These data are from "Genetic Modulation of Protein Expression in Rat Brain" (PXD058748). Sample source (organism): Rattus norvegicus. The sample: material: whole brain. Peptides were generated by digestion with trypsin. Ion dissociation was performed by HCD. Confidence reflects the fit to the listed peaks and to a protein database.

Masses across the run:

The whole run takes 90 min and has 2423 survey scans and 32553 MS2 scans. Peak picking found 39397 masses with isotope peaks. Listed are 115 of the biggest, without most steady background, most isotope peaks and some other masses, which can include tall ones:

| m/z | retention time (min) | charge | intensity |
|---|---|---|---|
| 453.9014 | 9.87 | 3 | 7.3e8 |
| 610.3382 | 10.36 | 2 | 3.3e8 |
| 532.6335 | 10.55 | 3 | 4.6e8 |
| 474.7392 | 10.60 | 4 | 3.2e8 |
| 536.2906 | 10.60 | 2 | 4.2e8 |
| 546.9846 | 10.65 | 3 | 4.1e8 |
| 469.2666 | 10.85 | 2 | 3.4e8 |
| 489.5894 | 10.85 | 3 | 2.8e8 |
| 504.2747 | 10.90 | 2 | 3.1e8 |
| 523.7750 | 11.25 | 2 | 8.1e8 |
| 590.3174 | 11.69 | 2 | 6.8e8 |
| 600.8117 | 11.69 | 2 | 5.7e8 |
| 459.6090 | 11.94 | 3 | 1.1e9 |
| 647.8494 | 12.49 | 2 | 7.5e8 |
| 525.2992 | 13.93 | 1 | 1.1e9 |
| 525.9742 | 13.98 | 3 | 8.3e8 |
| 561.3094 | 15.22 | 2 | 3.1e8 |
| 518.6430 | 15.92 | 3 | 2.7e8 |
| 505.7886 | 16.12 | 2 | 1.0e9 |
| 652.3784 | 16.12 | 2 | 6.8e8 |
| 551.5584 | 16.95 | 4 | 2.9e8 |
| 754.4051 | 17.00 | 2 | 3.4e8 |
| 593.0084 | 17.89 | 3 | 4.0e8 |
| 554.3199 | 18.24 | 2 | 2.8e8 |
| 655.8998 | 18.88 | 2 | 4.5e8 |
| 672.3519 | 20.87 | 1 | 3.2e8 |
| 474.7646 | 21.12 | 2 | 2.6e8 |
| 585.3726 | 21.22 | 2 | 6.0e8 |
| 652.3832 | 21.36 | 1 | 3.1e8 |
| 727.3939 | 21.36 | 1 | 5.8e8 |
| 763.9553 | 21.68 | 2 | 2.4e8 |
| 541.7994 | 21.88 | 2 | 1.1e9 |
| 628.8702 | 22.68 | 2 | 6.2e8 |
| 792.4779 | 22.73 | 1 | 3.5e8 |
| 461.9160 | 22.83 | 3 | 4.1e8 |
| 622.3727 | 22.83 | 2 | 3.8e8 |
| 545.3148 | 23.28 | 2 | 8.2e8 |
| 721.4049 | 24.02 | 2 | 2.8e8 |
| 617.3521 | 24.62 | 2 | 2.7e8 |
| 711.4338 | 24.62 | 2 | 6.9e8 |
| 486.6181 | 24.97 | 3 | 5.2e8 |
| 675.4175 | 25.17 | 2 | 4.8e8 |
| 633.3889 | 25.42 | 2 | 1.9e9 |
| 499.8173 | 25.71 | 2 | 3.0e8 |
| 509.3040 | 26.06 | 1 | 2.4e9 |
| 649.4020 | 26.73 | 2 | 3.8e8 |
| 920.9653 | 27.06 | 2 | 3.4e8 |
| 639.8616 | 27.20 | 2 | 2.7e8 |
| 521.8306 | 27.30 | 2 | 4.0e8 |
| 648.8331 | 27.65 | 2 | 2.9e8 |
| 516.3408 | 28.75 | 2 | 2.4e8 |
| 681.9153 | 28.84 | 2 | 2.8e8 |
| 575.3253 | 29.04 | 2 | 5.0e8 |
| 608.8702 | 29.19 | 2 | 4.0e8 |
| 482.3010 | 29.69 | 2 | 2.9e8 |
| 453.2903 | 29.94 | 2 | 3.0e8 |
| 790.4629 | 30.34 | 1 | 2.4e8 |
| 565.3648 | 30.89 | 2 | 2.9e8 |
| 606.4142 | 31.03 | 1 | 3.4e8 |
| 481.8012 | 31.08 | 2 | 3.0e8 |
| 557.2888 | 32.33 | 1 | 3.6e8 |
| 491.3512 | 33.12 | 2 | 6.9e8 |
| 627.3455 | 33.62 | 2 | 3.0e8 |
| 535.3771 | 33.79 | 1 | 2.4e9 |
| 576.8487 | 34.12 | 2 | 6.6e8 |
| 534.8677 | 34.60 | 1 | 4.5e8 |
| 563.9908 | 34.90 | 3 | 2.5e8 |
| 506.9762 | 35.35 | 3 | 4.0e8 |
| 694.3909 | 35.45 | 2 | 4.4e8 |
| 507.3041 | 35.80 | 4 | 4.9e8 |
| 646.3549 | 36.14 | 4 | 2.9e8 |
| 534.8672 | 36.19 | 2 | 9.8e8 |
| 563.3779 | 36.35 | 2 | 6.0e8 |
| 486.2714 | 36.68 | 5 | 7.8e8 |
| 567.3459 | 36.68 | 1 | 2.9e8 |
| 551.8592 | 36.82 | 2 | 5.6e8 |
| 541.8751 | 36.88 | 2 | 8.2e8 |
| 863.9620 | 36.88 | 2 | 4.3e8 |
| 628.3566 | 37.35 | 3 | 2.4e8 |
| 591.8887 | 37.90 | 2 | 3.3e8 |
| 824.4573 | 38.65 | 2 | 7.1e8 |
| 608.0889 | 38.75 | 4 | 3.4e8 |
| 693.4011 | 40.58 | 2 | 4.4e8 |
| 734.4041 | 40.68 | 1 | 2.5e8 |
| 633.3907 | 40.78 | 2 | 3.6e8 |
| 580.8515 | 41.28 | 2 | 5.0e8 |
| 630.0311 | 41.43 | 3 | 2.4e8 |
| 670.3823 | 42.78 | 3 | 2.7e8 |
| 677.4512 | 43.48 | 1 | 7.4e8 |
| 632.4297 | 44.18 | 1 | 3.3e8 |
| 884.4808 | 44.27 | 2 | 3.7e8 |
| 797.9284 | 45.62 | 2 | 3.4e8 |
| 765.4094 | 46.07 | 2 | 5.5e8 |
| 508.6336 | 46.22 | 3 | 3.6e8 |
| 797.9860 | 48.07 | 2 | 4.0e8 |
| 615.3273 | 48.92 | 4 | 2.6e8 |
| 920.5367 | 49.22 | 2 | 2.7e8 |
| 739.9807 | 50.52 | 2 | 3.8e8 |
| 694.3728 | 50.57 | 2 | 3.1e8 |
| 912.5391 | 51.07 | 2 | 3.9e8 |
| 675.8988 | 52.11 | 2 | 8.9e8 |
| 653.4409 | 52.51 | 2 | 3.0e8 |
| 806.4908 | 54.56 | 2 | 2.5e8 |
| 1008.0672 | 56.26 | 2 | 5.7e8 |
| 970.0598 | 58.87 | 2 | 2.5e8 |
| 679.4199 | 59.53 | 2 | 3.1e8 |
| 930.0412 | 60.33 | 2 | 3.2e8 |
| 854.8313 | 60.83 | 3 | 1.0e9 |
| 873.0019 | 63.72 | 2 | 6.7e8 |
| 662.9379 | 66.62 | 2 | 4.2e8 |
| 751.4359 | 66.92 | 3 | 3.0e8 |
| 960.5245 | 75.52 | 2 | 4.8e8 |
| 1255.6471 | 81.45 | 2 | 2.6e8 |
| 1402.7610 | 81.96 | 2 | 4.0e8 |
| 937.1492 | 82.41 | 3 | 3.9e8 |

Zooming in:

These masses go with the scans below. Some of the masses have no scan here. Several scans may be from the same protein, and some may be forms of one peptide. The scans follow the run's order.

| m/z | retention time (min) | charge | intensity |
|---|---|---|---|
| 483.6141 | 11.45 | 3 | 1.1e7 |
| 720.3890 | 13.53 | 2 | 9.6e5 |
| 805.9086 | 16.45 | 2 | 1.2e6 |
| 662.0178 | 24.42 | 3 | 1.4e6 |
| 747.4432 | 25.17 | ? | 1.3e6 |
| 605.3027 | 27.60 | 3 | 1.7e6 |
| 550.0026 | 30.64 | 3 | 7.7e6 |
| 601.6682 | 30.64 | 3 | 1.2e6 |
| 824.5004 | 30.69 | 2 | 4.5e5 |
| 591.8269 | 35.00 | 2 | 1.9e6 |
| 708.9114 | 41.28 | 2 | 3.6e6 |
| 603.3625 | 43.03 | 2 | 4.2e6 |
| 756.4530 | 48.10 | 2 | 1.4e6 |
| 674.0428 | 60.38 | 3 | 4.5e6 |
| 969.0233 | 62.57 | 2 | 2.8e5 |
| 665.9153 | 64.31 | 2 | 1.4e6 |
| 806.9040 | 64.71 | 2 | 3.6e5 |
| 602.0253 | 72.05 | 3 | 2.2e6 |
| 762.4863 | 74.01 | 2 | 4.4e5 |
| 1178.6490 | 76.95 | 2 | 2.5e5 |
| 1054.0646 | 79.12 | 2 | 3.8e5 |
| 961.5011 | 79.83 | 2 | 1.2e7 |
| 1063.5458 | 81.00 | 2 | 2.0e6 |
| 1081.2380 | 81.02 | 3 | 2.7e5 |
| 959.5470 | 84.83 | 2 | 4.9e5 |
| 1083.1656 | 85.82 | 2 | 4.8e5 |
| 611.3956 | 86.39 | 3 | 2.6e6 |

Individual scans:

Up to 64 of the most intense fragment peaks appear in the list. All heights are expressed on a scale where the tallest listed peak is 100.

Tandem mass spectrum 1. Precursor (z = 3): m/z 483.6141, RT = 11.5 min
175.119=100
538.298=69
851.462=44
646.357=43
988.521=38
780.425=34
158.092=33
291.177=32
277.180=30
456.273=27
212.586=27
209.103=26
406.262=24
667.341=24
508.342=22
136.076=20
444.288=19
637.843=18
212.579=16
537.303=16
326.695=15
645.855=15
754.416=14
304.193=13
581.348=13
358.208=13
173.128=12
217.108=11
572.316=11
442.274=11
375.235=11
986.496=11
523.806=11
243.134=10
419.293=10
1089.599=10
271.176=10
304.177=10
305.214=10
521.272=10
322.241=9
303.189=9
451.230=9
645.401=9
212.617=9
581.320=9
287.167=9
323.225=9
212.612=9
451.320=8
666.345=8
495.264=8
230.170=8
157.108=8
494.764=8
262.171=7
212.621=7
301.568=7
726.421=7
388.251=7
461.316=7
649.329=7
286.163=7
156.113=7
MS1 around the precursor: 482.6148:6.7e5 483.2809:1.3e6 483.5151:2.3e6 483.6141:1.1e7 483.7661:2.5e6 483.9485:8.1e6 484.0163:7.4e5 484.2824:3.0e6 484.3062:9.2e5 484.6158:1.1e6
Peaks accounted for:
Imm-Y: 136.076
y1-H2O: 157.108
y1-NH3: 158.092
y1: 175.119
HA internal: 209.103
LE internal: 243.134
y2-NH3: 271.176
b2-NH3 2+: 291.177
tag ion: 305.214
b3-NH3 2+: 326.695
y3-NH3: 358.208
y3: 375.235
HALE internal: 451.230
b5 2+: 456.273
b1: 461.316
y8 2+: 494.764
y8 2+ isotope: 495.264
y4-NH3: 521.272
y4: 538.298
b7-H2O 2+: 572.316
b7 2+: 581.320
b2-NH3: 581.348
y5-H2O: 649.329
y5: 667.341
y6: 780.425
y7: 851.462
y8: 988.521
Ranked matches: {"(+304.21)-RHALEYSLR": "99%"}
From: Limbic system-associated membrane protein (Lsamp, Q62813)

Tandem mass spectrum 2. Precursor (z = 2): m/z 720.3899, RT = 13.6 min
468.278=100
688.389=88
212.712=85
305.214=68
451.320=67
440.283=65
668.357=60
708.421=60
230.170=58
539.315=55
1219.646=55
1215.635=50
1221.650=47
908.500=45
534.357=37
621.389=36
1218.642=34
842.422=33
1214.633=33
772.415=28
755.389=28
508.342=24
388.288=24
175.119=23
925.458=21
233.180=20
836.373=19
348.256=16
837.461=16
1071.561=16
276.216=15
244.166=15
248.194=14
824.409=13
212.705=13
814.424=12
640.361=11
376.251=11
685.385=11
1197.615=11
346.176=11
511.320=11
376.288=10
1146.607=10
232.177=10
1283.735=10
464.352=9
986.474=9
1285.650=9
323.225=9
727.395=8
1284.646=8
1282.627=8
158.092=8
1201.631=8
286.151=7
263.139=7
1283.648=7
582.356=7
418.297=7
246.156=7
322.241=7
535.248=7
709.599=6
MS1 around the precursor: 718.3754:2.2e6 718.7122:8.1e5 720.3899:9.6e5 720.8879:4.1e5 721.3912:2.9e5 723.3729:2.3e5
Peaks accounted for:
tag ion: 305.214
a1: 440.283
y1: 451.320
b1: 468.278
a2: 511.320
y2-CH4SO: 534.357
b2: 539.315
y3-CH4SO: 621.389
a3: 640.361
b3: 668.357
y3: 685.385
p-CH4SO 2+: 688.389
y4-CH4SO: 708.421
a4: 727.395
b4: 755.389
y4: 772.415
a5: 814.424
b5-H2O: 824.409
y5-CH4SO: 837.461
b5: 842.422
y6-CH4SO: 908.500
b6-CH4SO: 925.458
Ranked matches: {"(+304.21)-YAESSM(+15.99)K(+304.21)": "99%"}
From: Rab-like protein 6 (Rabl6, A6JT87)

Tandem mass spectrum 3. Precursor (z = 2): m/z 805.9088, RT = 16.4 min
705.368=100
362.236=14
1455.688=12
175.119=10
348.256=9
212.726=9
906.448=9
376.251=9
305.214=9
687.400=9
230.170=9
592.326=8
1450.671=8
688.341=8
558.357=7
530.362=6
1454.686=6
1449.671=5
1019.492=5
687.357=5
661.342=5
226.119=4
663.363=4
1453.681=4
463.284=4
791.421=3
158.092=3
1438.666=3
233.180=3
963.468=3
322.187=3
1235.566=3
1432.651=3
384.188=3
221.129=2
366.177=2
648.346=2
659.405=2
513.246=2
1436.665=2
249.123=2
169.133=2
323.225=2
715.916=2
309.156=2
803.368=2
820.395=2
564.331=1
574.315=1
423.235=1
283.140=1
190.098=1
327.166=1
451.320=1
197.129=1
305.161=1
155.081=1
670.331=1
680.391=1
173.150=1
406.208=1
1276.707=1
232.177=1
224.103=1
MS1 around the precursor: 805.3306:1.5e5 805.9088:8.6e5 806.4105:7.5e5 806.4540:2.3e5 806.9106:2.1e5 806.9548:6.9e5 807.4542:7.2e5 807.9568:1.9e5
Peaks accounted for:
GP internal: 155.081
y1-NH3: 158.092
y1: 175.119
TF-CO internal: 221.129
PQ internal: 226.119
TF internal: 249.123
GPQ internal: 283.140
y2-NH3: 305.161
tag ion: 305.214
PQT-H2O internal: 309.156
y2: 322.187
PQT internal: 327.166
a1: 348.256
b1: 376.251
GPQT internal: 384.188
y3-NH3: 406.208
y3: 423.235
b2: 463.284
a3: 564.331
b3-H2O: 574.315
b3: 592.326
y5: 648.346
b4: 663.363
y6-H2O: 687.357
y6-NH3: 688.341
y6: 705.368
b5: 791.421
y7-NH3: 803.368
y7: 820.395
b6: 906.448
b7: 963.468
y9: 1019.492
y11: 1235.566
Ranked matches: {"(+304.21)-ASEAQDGPQTFR": "99%"}
From: Vacuolar ATPase assembly protein VMA22 (Ccdc115, F7FFC1)

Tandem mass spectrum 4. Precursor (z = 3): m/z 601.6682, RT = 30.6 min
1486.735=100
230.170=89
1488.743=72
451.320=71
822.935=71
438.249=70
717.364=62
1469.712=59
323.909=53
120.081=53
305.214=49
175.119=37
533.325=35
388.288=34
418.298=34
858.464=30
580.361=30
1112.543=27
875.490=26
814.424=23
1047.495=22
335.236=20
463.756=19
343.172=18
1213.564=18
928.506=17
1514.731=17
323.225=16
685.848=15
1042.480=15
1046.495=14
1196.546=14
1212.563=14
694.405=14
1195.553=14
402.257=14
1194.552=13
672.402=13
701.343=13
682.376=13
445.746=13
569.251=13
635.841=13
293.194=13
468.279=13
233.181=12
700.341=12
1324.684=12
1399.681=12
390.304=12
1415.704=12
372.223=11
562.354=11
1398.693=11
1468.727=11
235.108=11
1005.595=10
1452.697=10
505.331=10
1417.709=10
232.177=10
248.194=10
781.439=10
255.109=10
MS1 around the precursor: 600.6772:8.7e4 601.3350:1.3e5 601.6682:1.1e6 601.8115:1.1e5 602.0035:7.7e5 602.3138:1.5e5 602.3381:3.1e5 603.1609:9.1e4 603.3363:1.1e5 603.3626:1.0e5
Peaks accounted for:
Imm-F: 120.081
tag ion: 305.214
DRA internal: 343.172
b4-NH3 2+: 372.223
a1: 390.304
b1: 418.298
b5 2+: 438.249
y1: 451.320
a2: 505.331
b2: 533.325
y2-H2O: 562.354
y2: 580.361
y8 2+: 635.841
b3-NH3: 672.402
y3: 694.405
y4: 781.439
b5-NH3: 858.464
b5: 875.490
y5: 928.506
Ranked matches: {"(+304.21)-IDRADFSNEK(+304.21)": "99%"}
From: Acylphosphatase-2 (Acyp2, P35745)

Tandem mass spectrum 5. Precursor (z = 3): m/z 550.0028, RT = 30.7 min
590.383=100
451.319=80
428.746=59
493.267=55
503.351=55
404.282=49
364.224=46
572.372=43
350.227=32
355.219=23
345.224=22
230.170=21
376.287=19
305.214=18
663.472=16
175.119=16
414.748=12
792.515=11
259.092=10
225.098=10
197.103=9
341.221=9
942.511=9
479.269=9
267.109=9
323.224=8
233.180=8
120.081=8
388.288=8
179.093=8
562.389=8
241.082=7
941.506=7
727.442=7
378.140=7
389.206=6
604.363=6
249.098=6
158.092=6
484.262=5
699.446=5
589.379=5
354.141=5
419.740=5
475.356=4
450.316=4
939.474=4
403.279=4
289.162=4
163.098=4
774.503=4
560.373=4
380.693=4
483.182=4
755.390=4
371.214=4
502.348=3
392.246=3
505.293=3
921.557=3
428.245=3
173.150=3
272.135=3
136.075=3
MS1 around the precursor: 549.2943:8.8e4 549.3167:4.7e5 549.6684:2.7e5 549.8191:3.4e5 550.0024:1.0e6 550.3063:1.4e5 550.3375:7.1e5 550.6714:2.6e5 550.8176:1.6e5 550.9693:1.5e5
Peaks accounted for:
SH-CO internal: 197.103
SH internal: 225.098
EE-H2O internal: 241.082
HE-H2O internal: 249.098
EE internal: 259.092
HE internal: 267.109
tag ion: 305.214
SHE internal: 354.141
b4-H2O 2+: 355.219
b4 2+: 364.224
a1: 376.287
b1: 404.282
b5-H2O 2+: 419.740
b5 2+: 428.746
y1: 451.319
a2: 475.356
SHEE internal: 483.182
b6-H2O 2+: 484.262
b6 2+: 493.267
b2: 503.351
a3: 562.389
b3-H2O: 572.372
b3: 590.383
y3: 663.472
a4: 699.446
b4: 727.442
y4-H2O: 774.503
y4: 792.515
y5: 921.557
Ranked matches: {"(+304.21)-VVSHEEIVK(+304.21)": "99%"}
From: P-type phospholipid transporter (Abcb1a, A0A9K3Y745)

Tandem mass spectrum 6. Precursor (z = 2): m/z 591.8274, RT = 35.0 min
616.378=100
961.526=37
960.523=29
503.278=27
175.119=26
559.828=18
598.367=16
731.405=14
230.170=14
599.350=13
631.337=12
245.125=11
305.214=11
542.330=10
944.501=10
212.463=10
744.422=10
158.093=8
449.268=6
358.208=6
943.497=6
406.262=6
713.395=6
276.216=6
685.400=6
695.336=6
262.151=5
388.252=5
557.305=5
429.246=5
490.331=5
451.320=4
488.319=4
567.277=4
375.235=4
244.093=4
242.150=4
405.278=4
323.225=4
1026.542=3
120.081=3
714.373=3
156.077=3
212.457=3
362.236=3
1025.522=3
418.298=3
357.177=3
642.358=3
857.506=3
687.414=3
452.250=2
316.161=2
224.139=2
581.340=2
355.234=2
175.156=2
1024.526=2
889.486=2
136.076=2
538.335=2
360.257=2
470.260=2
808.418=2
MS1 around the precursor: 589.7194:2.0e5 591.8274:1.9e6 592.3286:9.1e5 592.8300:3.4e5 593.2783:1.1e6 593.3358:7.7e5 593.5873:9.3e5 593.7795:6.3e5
Peaks accounted for:
y1-NH3: 158.093
y1: 175.119
QI internal: 242.150
DQ internal: 244.093
y2-NH3: 245.125
y2: 262.151
tag ion: 305.214
QII internal: 355.234
DQI internal: 357.177
y3-NH3: 358.208
y3: 375.235
b1: 452.250
DQII internal: 470.260
y4: 488.319
b2-CH4SO: 503.278
p-CH4SO 2+: 559.828
b2: 567.277
y5-H2O: 598.367
y5-NH3: 599.350
y5: 616.378
b3-CH4SO: 631.337
b3: 695.336
y6-H2O: 713.395
y6-NH3: 714.373
y6: 731.405
b4-CH4SO: 744.422
b4: 808.418
b5-CH4SO: 857.506
Ranked matches: {"(+304.21)-M(+15.99)DQIISR": "99%"}
From: RCG23054 (rCG_23054, A6KN79)

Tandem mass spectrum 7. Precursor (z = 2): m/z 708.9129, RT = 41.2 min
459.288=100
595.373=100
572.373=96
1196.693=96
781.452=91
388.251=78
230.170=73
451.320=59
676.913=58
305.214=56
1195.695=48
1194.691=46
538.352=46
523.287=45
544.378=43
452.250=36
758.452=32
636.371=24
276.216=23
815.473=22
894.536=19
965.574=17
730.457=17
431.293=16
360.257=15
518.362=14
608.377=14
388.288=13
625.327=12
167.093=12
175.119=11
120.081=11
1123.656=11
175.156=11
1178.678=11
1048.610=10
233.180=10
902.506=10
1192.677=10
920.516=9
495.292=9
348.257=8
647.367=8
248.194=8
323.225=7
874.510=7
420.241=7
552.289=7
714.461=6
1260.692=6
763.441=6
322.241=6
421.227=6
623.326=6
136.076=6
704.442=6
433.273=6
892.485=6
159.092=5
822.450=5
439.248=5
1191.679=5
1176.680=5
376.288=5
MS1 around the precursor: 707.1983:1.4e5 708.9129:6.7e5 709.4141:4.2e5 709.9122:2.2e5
Peaks accounted for:
Imm-W: 159.092
tag ion: 305.214
y1: 451.320
b1: 452.250
b2-CH4SO: 459.288
a2: 495.292
b2: 523.287
y2: 538.352
b3-CH4SO: 572.373
y3: 595.373
a3: 608.377
b3: 636.371
p-CH4SO 2+: 676.913
b4-CH4SO: 758.452
y4-H2O: 763.441
y4: 781.452
b5-CH4SO: 815.473
b4: 822.450
y5: 894.536
b6-CH4SO: 902.506
y6: 965.574
Ranked matches: {"(+304.21)-M(+15.99)AIWGSK(+304.21)": "99%"}
From: Glutathione S-transferase Mu 7 (Gstm7, P08009)

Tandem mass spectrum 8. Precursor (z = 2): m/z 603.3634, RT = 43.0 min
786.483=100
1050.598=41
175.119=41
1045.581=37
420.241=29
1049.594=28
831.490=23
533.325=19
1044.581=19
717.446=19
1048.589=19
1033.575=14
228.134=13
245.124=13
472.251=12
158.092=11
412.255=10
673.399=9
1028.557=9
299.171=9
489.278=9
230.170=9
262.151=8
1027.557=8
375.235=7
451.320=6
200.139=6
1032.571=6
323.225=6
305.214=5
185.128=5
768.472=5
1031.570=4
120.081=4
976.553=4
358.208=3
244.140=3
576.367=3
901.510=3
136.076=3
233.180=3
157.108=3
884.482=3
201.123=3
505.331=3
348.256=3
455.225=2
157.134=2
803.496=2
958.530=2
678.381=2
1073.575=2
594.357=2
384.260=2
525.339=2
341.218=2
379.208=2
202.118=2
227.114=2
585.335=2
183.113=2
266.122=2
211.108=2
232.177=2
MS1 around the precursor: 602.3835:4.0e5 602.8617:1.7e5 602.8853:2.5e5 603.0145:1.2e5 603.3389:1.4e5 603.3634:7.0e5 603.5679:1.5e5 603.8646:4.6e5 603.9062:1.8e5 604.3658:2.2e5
Peaks accounted for:
y1-H2O: 157.108
IA-CO internal: 157.134
y1-NH3: 158.092
y1: 175.119
IS-H2O internal: 183.113
IA internal: 185.128
IN-CO internal: 200.139
IS internal: 201.123
IN internal: 228.134
y2-H2O: 244.140
y2-NH3: 245.124
y2: 262.151
AIN internal: 299.171
tag ion: 305.214
INI internal: 341.218
y3-NH3: 358.208
y3: 375.235
IAIN internal: 412.255
b1: 420.241
y4-NH3: 472.251
y4: 489.278
a2: 505.331
b2: 533.325
a3: 576.367
y5-NH3: 585.335
p-H2O 2+: 594.357
y6: 673.399
b4: 717.446
y7-H2O: 768.472
y7: 786.483
a5: 803.496
b5: 831.490
Ranked matches: {"(+304.21)-DIAINISR": "99%"}
From: Biogenesis of lysosome-related organelles complex-1 subunit 2 (Bloc1s2, Q32WR5)

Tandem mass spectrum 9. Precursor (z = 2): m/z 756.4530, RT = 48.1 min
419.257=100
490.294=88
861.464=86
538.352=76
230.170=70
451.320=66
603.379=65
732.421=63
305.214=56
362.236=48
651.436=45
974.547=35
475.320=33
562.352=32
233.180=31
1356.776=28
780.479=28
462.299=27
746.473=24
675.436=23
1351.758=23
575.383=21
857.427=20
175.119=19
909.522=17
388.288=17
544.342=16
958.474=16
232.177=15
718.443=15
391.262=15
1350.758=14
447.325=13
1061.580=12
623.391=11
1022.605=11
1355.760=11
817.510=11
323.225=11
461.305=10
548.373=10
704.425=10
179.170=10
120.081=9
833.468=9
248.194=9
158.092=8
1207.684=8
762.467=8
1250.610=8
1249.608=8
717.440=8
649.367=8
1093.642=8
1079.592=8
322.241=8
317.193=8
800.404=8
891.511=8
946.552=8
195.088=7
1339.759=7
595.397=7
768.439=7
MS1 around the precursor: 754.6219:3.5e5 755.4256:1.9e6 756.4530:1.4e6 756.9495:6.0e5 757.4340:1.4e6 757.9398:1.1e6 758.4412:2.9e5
Peaks accounted for:
tag ion: 305.214
a1: 391.262
b1: 419.257
y1: 451.320
a2: 462.299
b2: 490.294
y2: 538.352
a3: 575.383
b3: 603.379
y3: 651.436
a4: 704.425
b4: 732.421
y4-H2O: 762.467
y4: 780.479
a5: 833.468
b5: 861.464
y5-H2O: 891.511
y5: 909.522
a6: 946.552
b6: 974.547
y6: 1022.605
b7: 1061.580
y7: 1093.642
Ranked matches: {"(+304.21)-NALEELSK(+304.21)": "99%"}
From: 1-phosphatidylinositol 3-phosphate 5-kinase (Pikfyve, A0A8I5YBG1)

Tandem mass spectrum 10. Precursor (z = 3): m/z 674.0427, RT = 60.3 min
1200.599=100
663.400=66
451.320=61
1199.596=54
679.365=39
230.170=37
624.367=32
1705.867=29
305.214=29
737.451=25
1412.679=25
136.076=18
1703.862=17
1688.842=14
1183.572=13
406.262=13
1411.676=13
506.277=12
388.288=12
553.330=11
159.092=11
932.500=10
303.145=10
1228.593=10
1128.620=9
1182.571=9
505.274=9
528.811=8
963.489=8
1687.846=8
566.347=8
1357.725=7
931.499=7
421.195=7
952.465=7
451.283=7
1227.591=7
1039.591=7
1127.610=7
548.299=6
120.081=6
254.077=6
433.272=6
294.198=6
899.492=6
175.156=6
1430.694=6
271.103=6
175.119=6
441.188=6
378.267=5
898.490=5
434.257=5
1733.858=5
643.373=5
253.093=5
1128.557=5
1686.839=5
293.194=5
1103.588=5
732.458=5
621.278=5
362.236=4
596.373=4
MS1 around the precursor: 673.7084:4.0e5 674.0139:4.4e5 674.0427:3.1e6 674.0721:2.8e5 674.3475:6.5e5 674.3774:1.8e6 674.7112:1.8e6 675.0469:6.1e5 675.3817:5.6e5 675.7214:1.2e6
Peaks accounted for:
Imm-F: 120.081
Imm-Y: 136.076
Imm-W: 159.092
tag ion: 305.214
a1: 378.267
b1: 406.262
y1: 451.320
b6 2+: 528.811
b2: 553.330
y2: 566.347
a3: 596.373
YRWD internal: 621.278
b3: 624.367
y3: 663.400
b8 2+: 679.365
b4: 737.451
b6-NH3: 1039.591
y6-NH3: 1103.588
b8: 1357.725
Ranked matches: {"(+304.21)-TFAIYRWDPDK(+304.21)": "99%"}
From: Succinate dehydrogenase [ubiquinone] iron-sulfur subunit, mitochondrial (Sdhb, P21913)

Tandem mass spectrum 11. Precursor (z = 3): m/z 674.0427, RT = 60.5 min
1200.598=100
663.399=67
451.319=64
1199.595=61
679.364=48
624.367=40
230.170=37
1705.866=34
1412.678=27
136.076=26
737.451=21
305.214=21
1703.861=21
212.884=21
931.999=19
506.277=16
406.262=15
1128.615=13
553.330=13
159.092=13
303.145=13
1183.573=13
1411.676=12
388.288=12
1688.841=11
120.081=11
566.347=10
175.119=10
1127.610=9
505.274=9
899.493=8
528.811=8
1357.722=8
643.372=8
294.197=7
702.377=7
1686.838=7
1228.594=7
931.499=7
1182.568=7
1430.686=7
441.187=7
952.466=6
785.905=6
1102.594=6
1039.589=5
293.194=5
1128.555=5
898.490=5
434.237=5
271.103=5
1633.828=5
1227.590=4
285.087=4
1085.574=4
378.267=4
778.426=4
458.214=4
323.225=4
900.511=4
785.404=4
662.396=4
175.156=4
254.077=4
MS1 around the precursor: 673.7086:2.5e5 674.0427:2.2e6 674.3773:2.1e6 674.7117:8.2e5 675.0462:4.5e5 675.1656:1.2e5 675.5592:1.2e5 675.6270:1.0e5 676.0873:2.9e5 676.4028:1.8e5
The same precursor as scan 10 and at about the same time. The peaks in common include that scan's b3, b4, b6 2+, b8, b8 2+, y1, y2 and y3.
Peaks accounted for:
Imm-F: 120.081
Imm-Y: 136.076
Imm-W: 159.092
tag ion: 305.214
a1: 378.267
b1: 406.262
y1: 451.319
RWD internal: 458.214
b6 2+: 528.811
b2: 553.330
y2: 566.347
b3: 624.367
y3: 663.399
b8 2+: 679.364
b4: 737.451
y4: 778.426
b10 2+: 785.404
b10 2+ isotope: 785.905
b5: 900.511
b6-NH3: 1039.589
y6-H2O: 1102.594
b8: 1357.722
Ranked matches: {"(+304.21)-TFAIYRWDPDK(+304.21)": "99%"}
From: Succinate dehydrogenase [ubiquinone] iron-sulfur subunit, mitochondrial (Sdhb, P21913)

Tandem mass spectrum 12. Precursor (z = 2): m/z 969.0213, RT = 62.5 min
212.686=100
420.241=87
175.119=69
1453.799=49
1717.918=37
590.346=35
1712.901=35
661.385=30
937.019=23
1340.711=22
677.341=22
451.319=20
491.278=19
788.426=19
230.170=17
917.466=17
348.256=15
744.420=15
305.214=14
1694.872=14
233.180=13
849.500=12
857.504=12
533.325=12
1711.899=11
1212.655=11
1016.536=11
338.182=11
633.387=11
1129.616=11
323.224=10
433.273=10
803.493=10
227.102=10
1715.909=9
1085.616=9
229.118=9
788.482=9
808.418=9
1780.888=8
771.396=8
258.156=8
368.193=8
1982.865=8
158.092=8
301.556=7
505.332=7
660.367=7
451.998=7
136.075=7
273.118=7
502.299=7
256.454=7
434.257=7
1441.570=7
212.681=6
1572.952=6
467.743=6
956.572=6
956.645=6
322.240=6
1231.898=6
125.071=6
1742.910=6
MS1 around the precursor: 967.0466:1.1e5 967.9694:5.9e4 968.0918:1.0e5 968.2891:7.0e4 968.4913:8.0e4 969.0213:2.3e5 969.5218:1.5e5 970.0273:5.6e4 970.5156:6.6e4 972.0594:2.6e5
Peaks accounted for:
y1-NH3: 158.092
y1: 175.119
y2-NH3: 273.118
tag ion: 305.214
b1: 420.241
y4: 502.299
a2: 505.332
b2: 533.325
b3: 590.346
a4: 633.387
y6: 660.367
b4: 661.385
b5-CH4SO: 744.420
y7-NH3: 771.396
y7: 788.426
b5: 808.418
b6-CH4SO: 857.504
y8: 917.466
p-CH4SO 2+: 937.019
b7-CH4SO: 956.572
y9: 1016.536
b8-CH4SO: 1085.616
y10: 1129.616
y11-CH4SO: 1212.655
y13-CH4SO: 1340.711
y14-CH4SO: 1453.799
Ranked matches: {"(+304.21)-DLGAM(+15.99)IVEQGTVLDR": "99%"}
From: Syntaxin 16 (Stx16, D3Z9R7)

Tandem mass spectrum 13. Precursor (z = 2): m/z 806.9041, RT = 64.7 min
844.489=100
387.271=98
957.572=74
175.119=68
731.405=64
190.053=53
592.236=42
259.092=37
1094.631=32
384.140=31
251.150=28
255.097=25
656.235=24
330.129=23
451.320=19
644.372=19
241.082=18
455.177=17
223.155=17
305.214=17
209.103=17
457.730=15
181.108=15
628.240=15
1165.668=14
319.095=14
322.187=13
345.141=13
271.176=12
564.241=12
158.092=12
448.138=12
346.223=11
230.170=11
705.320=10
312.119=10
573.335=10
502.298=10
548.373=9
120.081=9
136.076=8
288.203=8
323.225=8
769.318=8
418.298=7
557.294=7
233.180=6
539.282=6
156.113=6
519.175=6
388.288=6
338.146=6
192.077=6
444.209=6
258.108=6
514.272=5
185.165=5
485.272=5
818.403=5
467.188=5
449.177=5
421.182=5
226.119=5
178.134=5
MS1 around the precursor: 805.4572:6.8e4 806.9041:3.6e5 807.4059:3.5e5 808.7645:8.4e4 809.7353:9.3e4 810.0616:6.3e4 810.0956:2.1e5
Peaks accounted for:
y1-NH3: 158.092
y1: 175.119
AH-CO internal: 181.108
b1: 190.053
AH internal: 209.103
HL-CO internal: 223.155
EE-H2O internal: 241.082
HL internal: 251.150
b2-CH4SO: 255.097
AAD internal: 258.108
EE internal: 259.092
y2-NH3: 271.176
y2: 288.203
EEA-H2O internal: 312.119
b2: 319.095
AHL internal: 322.187
EEA internal: 330.129
EAH internal: 338.146
SAAD internal: 345.141
b3-CH4SO: 384.140
y3: 387.271
b3: 448.138
b4-CH4SO: 455.177
EEAH internal: 467.188
y4-NH3: 485.272
y4: 502.298
b4: 519.175
y5: 573.335
b5-CH4SO: 592.236
a5: 628.240
y6: 644.372
b5: 656.235
b6-CH4SO: 705.320
y7: 731.405
b6: 769.318
b7-CH4SO: 818.403
y8: 844.489
y9: 957.572
y10: 1094.631
y11: 1165.668
Ranked matches: {"(+42.01)-M(+15.99)EEAHLLSAADVLR": "99%"}
From: Sarcoplasmic/endoplasmic reticulum calcium ATPase 3 (Atp2a3, P18596)

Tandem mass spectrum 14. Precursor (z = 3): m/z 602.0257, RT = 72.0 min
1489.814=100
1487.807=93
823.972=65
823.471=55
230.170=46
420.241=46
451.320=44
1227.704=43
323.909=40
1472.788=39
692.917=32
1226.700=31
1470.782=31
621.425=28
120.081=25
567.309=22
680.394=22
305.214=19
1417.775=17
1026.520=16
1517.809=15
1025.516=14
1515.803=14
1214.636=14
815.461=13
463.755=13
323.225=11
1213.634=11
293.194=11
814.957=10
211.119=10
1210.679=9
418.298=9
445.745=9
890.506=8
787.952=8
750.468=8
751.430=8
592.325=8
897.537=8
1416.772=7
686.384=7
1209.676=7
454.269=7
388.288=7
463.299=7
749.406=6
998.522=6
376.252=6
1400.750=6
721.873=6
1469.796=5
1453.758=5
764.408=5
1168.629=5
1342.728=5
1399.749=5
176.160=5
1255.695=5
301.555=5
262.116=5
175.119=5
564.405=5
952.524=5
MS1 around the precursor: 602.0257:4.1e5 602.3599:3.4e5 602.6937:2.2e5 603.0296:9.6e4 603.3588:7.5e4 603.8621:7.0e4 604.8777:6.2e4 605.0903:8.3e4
Peaks accounted for:
Imm-F: 120.081
tag ion: 305.214
b1: 420.241
y1: 451.320
b5 2+: 454.269
y2: 564.405
b2: 567.309
b7 2+: 592.325
y3: 621.425
b3: 680.394
y9 2+: 692.917
y4: 750.468
b4: 751.430
b5-NH3: 890.506
y5: 897.537
Ranked matches: {"(+304.21)-DFIARFEGLK(+304.21)": "50%", "(+304.21)-DFLARFEGLK(+304.21)": "50%"}
From: Glutathione S-transferase Mu 7 (Gstm7, P08009) (or a close relative)

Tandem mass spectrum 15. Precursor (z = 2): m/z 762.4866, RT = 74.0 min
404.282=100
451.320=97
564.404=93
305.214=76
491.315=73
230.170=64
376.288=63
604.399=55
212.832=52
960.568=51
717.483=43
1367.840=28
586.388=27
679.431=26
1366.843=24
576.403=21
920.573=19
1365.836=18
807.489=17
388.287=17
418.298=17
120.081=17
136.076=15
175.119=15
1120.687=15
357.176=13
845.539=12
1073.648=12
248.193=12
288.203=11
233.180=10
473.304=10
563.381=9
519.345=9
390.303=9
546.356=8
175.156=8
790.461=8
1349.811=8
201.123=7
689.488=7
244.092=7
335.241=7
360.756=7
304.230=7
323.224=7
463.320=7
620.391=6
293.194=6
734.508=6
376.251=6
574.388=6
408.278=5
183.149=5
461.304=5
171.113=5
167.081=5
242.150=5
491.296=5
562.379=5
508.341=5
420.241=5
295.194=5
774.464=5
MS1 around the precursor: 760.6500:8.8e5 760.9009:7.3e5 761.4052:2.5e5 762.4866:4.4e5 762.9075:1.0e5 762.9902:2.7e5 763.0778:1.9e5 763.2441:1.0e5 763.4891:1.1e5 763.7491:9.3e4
Peaks accounted for:
SL internal: 201.123
LQ internal: 242.150
QD internal: 244.092
tag ion: 305.214
LQD internal: 357.176
a1: 376.288
b1: 404.282
y1: 451.320
a2: 463.320
b2-H2O: 473.304
b2: 491.315
y2: 564.404
a3: 576.403
b3-H2O: 586.388
b3: 604.399
y3: 679.431
a4: 689.488
b4: 717.483
y4-NH3: 790.461
y4: 807.489
b5: 845.539
y5: 920.573
b6: 960.568
b7: 1073.648
y7: 1120.687
Ranked matches: {"(+304.21)-VSLLQDLK(+304.21)": "99%"}
From: 1-phosphatidylinositol 3-phosphate 5-kinase (Pikfyve, A0A8I5YBG1)

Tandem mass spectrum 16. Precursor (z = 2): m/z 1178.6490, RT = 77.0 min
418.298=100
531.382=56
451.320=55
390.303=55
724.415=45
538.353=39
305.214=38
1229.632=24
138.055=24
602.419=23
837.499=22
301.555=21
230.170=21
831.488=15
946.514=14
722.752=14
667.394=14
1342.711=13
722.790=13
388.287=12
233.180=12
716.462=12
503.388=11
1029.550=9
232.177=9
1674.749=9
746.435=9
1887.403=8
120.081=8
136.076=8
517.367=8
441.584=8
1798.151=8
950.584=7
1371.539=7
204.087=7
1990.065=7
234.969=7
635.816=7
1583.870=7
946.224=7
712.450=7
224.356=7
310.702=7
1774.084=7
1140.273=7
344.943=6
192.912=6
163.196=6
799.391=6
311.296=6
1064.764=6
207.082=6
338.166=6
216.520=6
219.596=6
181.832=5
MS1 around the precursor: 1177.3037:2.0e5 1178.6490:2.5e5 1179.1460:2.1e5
Peaks accounted for:
tag ion: 305.214
a1: 390.303
b1: 418.298
y1: 451.320
a2: 503.388
b2: 531.382
y2: 538.353
b3: 602.419
y3: 667.394
b4: 716.462
y4: 724.415
b5: 831.488
y5: 837.499
b6: 946.514
y6: 950.584
b7-CH4SO: 1029.550
b9-CH4SO: 1229.632
b10-CH4SO: 1342.711
Ranked matches: {"(+304.21)-LIANDDM(+15.99)AELLLGESK(+304.21)": "99%"}
From: Tetratricopeptide repeat protein 7B (Ttc7b, A0A8I6A7F1)

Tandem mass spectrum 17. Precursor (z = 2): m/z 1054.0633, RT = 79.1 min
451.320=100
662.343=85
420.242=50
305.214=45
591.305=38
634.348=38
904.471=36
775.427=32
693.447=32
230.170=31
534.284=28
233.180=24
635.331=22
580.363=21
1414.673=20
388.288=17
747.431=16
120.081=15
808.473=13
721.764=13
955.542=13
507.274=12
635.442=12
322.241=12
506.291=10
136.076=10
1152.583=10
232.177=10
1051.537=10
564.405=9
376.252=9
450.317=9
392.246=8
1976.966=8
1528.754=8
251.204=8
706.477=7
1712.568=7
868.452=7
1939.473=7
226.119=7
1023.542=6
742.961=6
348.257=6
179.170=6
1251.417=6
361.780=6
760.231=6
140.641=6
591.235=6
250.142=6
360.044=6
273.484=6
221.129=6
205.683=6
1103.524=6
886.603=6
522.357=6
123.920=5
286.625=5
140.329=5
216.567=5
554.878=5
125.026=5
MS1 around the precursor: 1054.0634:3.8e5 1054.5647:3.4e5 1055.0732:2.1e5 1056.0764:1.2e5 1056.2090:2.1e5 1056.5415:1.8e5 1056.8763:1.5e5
Peaks accounted for:
Imm-F: 120.081
tag ion: 305.214
a1: 392.246
b1: 420.242
y1: 451.320
a2: 506.291
b2: 534.284
y2: 580.363
b3: 591.305
a4: 634.348
b4: 662.343
y3: 693.447
a5: 747.431
b5: 775.427
y4: 808.473
b6: 904.471
y5: 955.542
a7: 1023.542
b7: 1051.537
b8: 1152.583
b10: 1414.673
Ranked matches: {"(+304.21)-DNGAIEFTFDLEK(+304.21)": "99%"}
From: non-specific serine/threonine protein kinase (Wnk2, A0A0G2KAS8)

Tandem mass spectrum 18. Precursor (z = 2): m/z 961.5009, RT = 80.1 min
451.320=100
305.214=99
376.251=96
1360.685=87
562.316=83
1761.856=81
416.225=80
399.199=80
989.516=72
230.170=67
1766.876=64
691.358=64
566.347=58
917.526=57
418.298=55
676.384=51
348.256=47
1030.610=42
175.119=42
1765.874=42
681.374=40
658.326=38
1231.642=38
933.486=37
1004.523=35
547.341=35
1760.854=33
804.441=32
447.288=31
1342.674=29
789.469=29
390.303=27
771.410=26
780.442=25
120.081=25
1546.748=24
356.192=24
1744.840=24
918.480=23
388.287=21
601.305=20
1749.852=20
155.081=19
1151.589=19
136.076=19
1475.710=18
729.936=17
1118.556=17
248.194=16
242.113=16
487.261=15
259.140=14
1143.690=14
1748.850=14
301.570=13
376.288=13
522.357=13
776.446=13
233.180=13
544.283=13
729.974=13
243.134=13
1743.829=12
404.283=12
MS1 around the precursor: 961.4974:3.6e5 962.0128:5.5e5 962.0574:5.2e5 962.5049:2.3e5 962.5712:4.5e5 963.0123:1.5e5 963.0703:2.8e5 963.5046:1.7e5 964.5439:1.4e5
Peaks accounted for:
Imm-F: 120.081
PG internal: 155.081
y1: 175.119
PGS internal: 242.113
EL internal: 243.134
tag ion: 305.214
a1: 348.256
b1: 376.251
y4-NH3: 399.199
y4: 416.225
b2: 447.288
y5: 487.261
y6: 544.283
b3: 562.316
y7: 601.305
y8: 658.326
b4: 691.358
y9: 771.410
a5: 776.446
b5: 804.441
y10: 918.480
b6: 933.486
y11: 989.516
b7: 1004.523
y12: 1118.556
b8: 1151.589
y13: 1231.642
y14-H2O: 1342.674
y14: 1360.685
y15: 1475.710
y16: 1546.748
Ranked matches: {"(+304.21)-AADELEAFLGGGAPGSR": "99%"}
From: Rab-like protein 6 (Rabl6, A6JT87)

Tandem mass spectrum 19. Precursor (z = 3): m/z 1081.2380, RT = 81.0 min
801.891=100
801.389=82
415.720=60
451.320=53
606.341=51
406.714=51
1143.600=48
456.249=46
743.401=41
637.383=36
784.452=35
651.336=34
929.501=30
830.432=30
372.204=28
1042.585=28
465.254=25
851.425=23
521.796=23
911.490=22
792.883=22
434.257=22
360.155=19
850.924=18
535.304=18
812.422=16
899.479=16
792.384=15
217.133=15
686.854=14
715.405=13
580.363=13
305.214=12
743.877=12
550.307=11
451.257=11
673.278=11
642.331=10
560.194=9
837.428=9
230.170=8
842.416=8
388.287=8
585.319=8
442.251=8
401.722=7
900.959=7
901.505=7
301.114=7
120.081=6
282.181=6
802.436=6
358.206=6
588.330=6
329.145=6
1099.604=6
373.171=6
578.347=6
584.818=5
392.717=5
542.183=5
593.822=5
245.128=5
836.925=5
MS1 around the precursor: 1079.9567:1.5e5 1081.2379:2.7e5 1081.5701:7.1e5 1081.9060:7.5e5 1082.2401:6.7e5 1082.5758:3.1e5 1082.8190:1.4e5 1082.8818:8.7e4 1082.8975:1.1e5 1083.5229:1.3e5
Peaks accounted for:
Imm-F: 120.081
PF-CO internal: 217.133
PF internal: 245.128
DAN internal: 301.114
tag ion: 305.214
NDV internal: 329.145
PFD internal: 360.155
b4 2+: 372.204
LGSD internal: 373.171
b5-H2O 2+: 406.714
b5 2+: 415.720
b1: 434.257
y1: 451.320
b6-H2O 2+: 456.249
b6 2+: 465.254
b7 2+: 521.796
b2: 535.304
b8 2+: 550.307
a3: 578.347
y2: 580.363
b9-H2O 2+: 584.818
b9-H2O 2+ isotope: 585.319
b3-H2O: 588.330
b9 2+: 593.822
b3: 606.341
y3: 637.383
b10-H2O 2+: 642.331
b10 2+: 651.336
b11 2+: 686.854
a4: 715.405
b4: 743.401
b12 2+: 743.877
y4: 784.452
b13-H2O 2+: 792.384
b13-NH3 2+: 792.883
b13 2+: 801.389
b13 2+ isotope: 801.891
a5: 802.436
b5-H2O: 812.422
b5: 830.432
b14-NH3 2+: 842.416
b14 2+: 850.924
b14 2+ isotope: 851.425
y5: 899.479
a6: 901.505
b6-H2O: 911.490
b6: 929.501
b7: 1042.585
b8: 1099.604
y7: 1143.600
Ranked matches: {"(+304.21)-ETAHSVLGSDANDVVVTVPFDFGEK(+304.21)": "99%"}
From: Heat shock 70 kDa protein 14 (Hspa14, Q6AYB4)

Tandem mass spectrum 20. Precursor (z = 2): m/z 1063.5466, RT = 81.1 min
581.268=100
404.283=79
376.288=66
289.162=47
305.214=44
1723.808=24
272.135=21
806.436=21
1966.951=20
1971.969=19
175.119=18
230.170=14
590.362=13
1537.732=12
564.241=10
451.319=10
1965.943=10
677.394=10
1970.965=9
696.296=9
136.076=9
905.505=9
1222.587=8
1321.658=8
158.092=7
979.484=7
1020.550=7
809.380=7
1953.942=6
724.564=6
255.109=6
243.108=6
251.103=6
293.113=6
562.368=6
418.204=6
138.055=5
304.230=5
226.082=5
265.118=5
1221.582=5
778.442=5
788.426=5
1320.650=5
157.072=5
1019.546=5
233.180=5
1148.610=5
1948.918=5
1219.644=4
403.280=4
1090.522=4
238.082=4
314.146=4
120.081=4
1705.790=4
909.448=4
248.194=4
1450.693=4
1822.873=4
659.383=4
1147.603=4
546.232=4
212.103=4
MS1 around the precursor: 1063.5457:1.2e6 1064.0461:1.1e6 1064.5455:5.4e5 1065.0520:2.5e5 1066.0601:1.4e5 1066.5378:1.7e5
Peaks accounted for:
Imm-Y: 136.076
y1-NH3: 158.092
y1: 175.119
NQ internal: 243.108
YE-CO internal: 265.118
y2-NH3: 272.135
y2: 289.162
YE internal: 293.113
tag ion: 305.214
NQA internal: 314.146
a1: 376.288
b1: 404.283
y3: 418.204
a2: 562.368
y4-NH3: 564.241
y4: 581.268
b2: 590.362
b3-H2O: 659.383
b3: 677.394
y5: 696.296
a4: 778.442
b4-H2O: 788.426
b4: 806.436
y6: 809.380
b5: 905.505
y8: 979.484
b6: 1019.546
y9-NH3: 1090.522
b7: 1147.603
b7 isotope: 1148.610
y10: 1221.582
y11: 1320.650
y11 isotope: 1321.658
y14-NH3: 1705.790
Ranked matches: {"(+304.21)-VWSEVNQAVLDYENR": "99%"}
From: BWK-1 (Gid8, A0A8I6AEK9)

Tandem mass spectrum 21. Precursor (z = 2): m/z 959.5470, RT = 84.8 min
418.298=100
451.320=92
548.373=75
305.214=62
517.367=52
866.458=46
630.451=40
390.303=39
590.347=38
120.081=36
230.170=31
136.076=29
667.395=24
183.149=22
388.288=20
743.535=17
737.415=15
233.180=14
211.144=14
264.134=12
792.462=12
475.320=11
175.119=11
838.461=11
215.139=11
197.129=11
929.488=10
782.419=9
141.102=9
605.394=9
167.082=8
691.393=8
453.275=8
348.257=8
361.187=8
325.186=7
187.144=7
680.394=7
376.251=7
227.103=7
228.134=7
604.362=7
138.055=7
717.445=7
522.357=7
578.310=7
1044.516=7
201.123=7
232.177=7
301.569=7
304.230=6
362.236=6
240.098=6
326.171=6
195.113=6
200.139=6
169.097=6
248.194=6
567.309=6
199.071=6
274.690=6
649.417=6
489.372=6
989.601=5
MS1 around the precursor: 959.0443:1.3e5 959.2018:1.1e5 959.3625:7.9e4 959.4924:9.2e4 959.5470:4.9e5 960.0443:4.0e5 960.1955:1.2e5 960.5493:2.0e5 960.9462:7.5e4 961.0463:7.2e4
Peaks accounted for:
Imm-F: 120.081
tag ion: 305.214
a1: 390.303
b1: 418.298
y1: 451.320
a2: 489.372
b2: 517.367
b3: 630.451
y3: 667.395
b4: 743.535
y4: 782.419
y5: 929.488
b6: 989.601
y6: 1044.516
Ranked matches: {"(+304.21)-IVLLMDFDSEK(+304.21)": "99%"}
From: Vacuolar protein sorting-associated protein 41 homolog (Vps41, A0A8I5ZWM9)

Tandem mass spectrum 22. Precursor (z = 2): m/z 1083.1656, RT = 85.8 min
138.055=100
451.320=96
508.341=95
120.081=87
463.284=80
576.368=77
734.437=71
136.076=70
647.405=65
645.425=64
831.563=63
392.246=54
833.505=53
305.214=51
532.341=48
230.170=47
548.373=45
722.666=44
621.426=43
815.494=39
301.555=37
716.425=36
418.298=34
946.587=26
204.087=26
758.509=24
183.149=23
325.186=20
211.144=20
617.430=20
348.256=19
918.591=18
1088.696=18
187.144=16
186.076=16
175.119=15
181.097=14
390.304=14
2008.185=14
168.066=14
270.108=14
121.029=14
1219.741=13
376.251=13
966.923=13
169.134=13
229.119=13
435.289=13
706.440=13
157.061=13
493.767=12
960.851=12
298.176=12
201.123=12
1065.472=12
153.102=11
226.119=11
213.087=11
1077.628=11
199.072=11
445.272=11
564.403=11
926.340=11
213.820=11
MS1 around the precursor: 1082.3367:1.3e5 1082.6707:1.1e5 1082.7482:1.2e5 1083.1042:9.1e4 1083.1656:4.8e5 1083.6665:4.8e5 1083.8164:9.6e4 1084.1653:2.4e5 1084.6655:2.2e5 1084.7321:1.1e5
Peaks accounted for:
PI-CO internal: 183.149
LS internal: 201.123
PI internal: 211.144
LSP internal: 298.176
tag ion: 305.214
b1: 392.246
a2: 435.289
b2-H2O: 445.272
y1: 451.320
b2: 463.284
y2: 508.341
a3: 548.373
b3: 576.368
y3: 621.426
b4: 647.405
a5: 706.440
b5-H2O: 716.425
b5: 734.437
b6-H2O: 815.494
y5: 831.563
b6: 833.505
y6: 918.591
b7: 946.587
b8: 1077.628
y8: 1088.696
y9: 1219.741
Ranked matches: {"(+304.21)-SALASVIMGLSPILGK(+304.21)": "99%"}
From: Protein phosphatase 2 scaffold subunit A alpha (Ppp2r1a, A0ABK0M661)

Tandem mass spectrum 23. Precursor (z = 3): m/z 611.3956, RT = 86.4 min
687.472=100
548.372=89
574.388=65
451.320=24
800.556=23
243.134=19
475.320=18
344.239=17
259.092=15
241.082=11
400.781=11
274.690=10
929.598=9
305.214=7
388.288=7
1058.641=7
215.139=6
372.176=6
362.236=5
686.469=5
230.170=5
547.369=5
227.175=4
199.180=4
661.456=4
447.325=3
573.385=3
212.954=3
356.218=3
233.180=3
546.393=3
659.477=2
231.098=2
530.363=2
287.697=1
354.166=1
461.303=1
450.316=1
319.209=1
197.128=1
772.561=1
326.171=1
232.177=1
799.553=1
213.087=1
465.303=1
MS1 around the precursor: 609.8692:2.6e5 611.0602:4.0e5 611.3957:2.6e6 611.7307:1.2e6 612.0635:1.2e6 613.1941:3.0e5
Peaks accounted for:
LL-CO internal: 199.180
LE-CO internal: 215.139
LL internal: 227.175
EE-CO internal: 231.098
EE-H2O internal: 241.082
LE internal: 243.134
EE internal: 259.092
y2 2+: 274.690
tag ion: 305.214
LEE-H2O internal: 354.166
LLE internal: 356.218
b1: 362.236
LEE internal: 372.176
a2: 447.325
y1: 451.320
b2: 475.320
y2-H2O: 530.363
a3: 546.393
y2: 548.372
b3: 574.388
a4: 659.477
y3: 661.456
b4: 687.472
a5: 772.561
b5: 800.556
b6: 929.598
b7: 1058.641
Ranked matches: {"(+304.21)-GIVLLEELLPK(+304.21)": "99%"}
From: Mitochondrial fission 1 protein (Fis1, P84817)

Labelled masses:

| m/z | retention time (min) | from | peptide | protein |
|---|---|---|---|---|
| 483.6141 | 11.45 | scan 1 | (+304.21)-RHALEYSLR | Lsamp |
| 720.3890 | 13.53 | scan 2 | (+304.21)-YAESSM(+15.99)K(+304.21) | Rabl6 |
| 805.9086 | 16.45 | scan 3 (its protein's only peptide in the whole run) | (+304.21)-ASEAQDGPQTFR | Ccdc115 (rests on one peptide) |
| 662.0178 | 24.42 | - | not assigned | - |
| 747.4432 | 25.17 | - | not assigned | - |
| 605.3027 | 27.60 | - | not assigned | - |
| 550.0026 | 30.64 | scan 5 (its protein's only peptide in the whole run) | (+304.21)-VVSHEEIVK(+304.21) | Abcb1a (rests on one peptide) |
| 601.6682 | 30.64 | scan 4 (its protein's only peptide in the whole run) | (+304.21)-IDRADFSNEK(+304.21) | Acyp2 (rests on one peptide) |
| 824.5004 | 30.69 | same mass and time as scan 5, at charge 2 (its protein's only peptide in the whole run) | (+304.21)-VVSHEEIVK(+304.21) | Abcb1a (rests on one peptide) |
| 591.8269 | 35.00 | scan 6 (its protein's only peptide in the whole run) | (+304.21)-M(+15.99)DQIISR | RCG23054 (A6KN79) (rests on one peptide) |
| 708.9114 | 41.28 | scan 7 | (+304.21)-M(+15.99)AIWGSK(+304.21) | Gstm7 |
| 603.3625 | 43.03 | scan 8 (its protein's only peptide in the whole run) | (+304.21)-DIAINISR | Bloc1s2 (rests on one peptide) |
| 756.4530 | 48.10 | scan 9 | (+304.21)-NALEELSK(+304.21) | Pikfyve |
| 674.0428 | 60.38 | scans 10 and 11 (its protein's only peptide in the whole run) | (+304.21)-TFAIYRWDPDK(+304.21) | Sdhb (rests on one peptide) |
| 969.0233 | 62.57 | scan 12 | (+304.21)-DLGAM(+15.99)IVEQGTVLDR | Stx16 |
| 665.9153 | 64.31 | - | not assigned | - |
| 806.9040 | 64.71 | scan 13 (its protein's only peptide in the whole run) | (+42.01)-M(+15.99)EEAHLLSAADVLR | Atp2a3 (rests on one peptide) |
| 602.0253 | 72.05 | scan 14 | (+304.21)-DFIARFEGLK(+304.21) (I or L uncertain) | Gstm7 (or a close relative) |
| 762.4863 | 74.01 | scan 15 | (+304.21)-VSLLQDLK(+304.21) | Pikfyve |
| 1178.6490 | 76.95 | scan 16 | (+304.21)-LIANDDM(+15.99)AELLLGESK(+304.21) | Ttc7b |
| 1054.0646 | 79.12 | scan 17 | (+304.21)-DNGAIEFTFDLEK(+304.21) | Wnk2 |
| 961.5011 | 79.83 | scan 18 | (+304.21)-AADELEAFLGGGAPGSR | Rabl6 |
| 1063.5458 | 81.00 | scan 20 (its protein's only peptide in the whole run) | (+304.21)-VWSEVNQAVLDYENR | Gid8 (rests on one peptide) |
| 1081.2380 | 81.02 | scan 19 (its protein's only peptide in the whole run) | (+304.21)-ETAHSVLGSDANDVVVTVPFDFGEK(+304.21) | Hspa14 (rests on one peptide) |
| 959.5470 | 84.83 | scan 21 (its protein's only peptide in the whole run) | (+304.21)-IVLLMDFDSEK(+304.21) | Vps41 (rests on one peptide) |
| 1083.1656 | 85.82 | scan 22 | (+304.21)-SALASVIMGLSPILGK(+304.21) | Ppp2r1a |
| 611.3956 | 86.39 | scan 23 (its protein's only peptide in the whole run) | (+304.21)-GIVLLEELLPK(+304.21) | Fis1 (rests on one peptide) |

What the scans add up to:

- Scans 2 and 18: 2 peptides of Rab-like protein 6 (Rabl6, A6JT87). These scans cover residues 209-215 and 705-721 of its 731 residues.
- Scans 7 and 14: 2 peptides of Glutathione S-transferase Mu 7 (Gstm7, P08009). These scans cover residues 183-192 and 212-218 of its 218 residues. 1 of the peptides could also come from a close relative.
- Scans 9 and 15: 2 peptides of 1-phosphatidylinositol 3-phosphate 5-kinase (Pikfyve, A0A8I5YBG1). These scans cover residues 1438-1445 and 1713-1720 of its 2129 residues.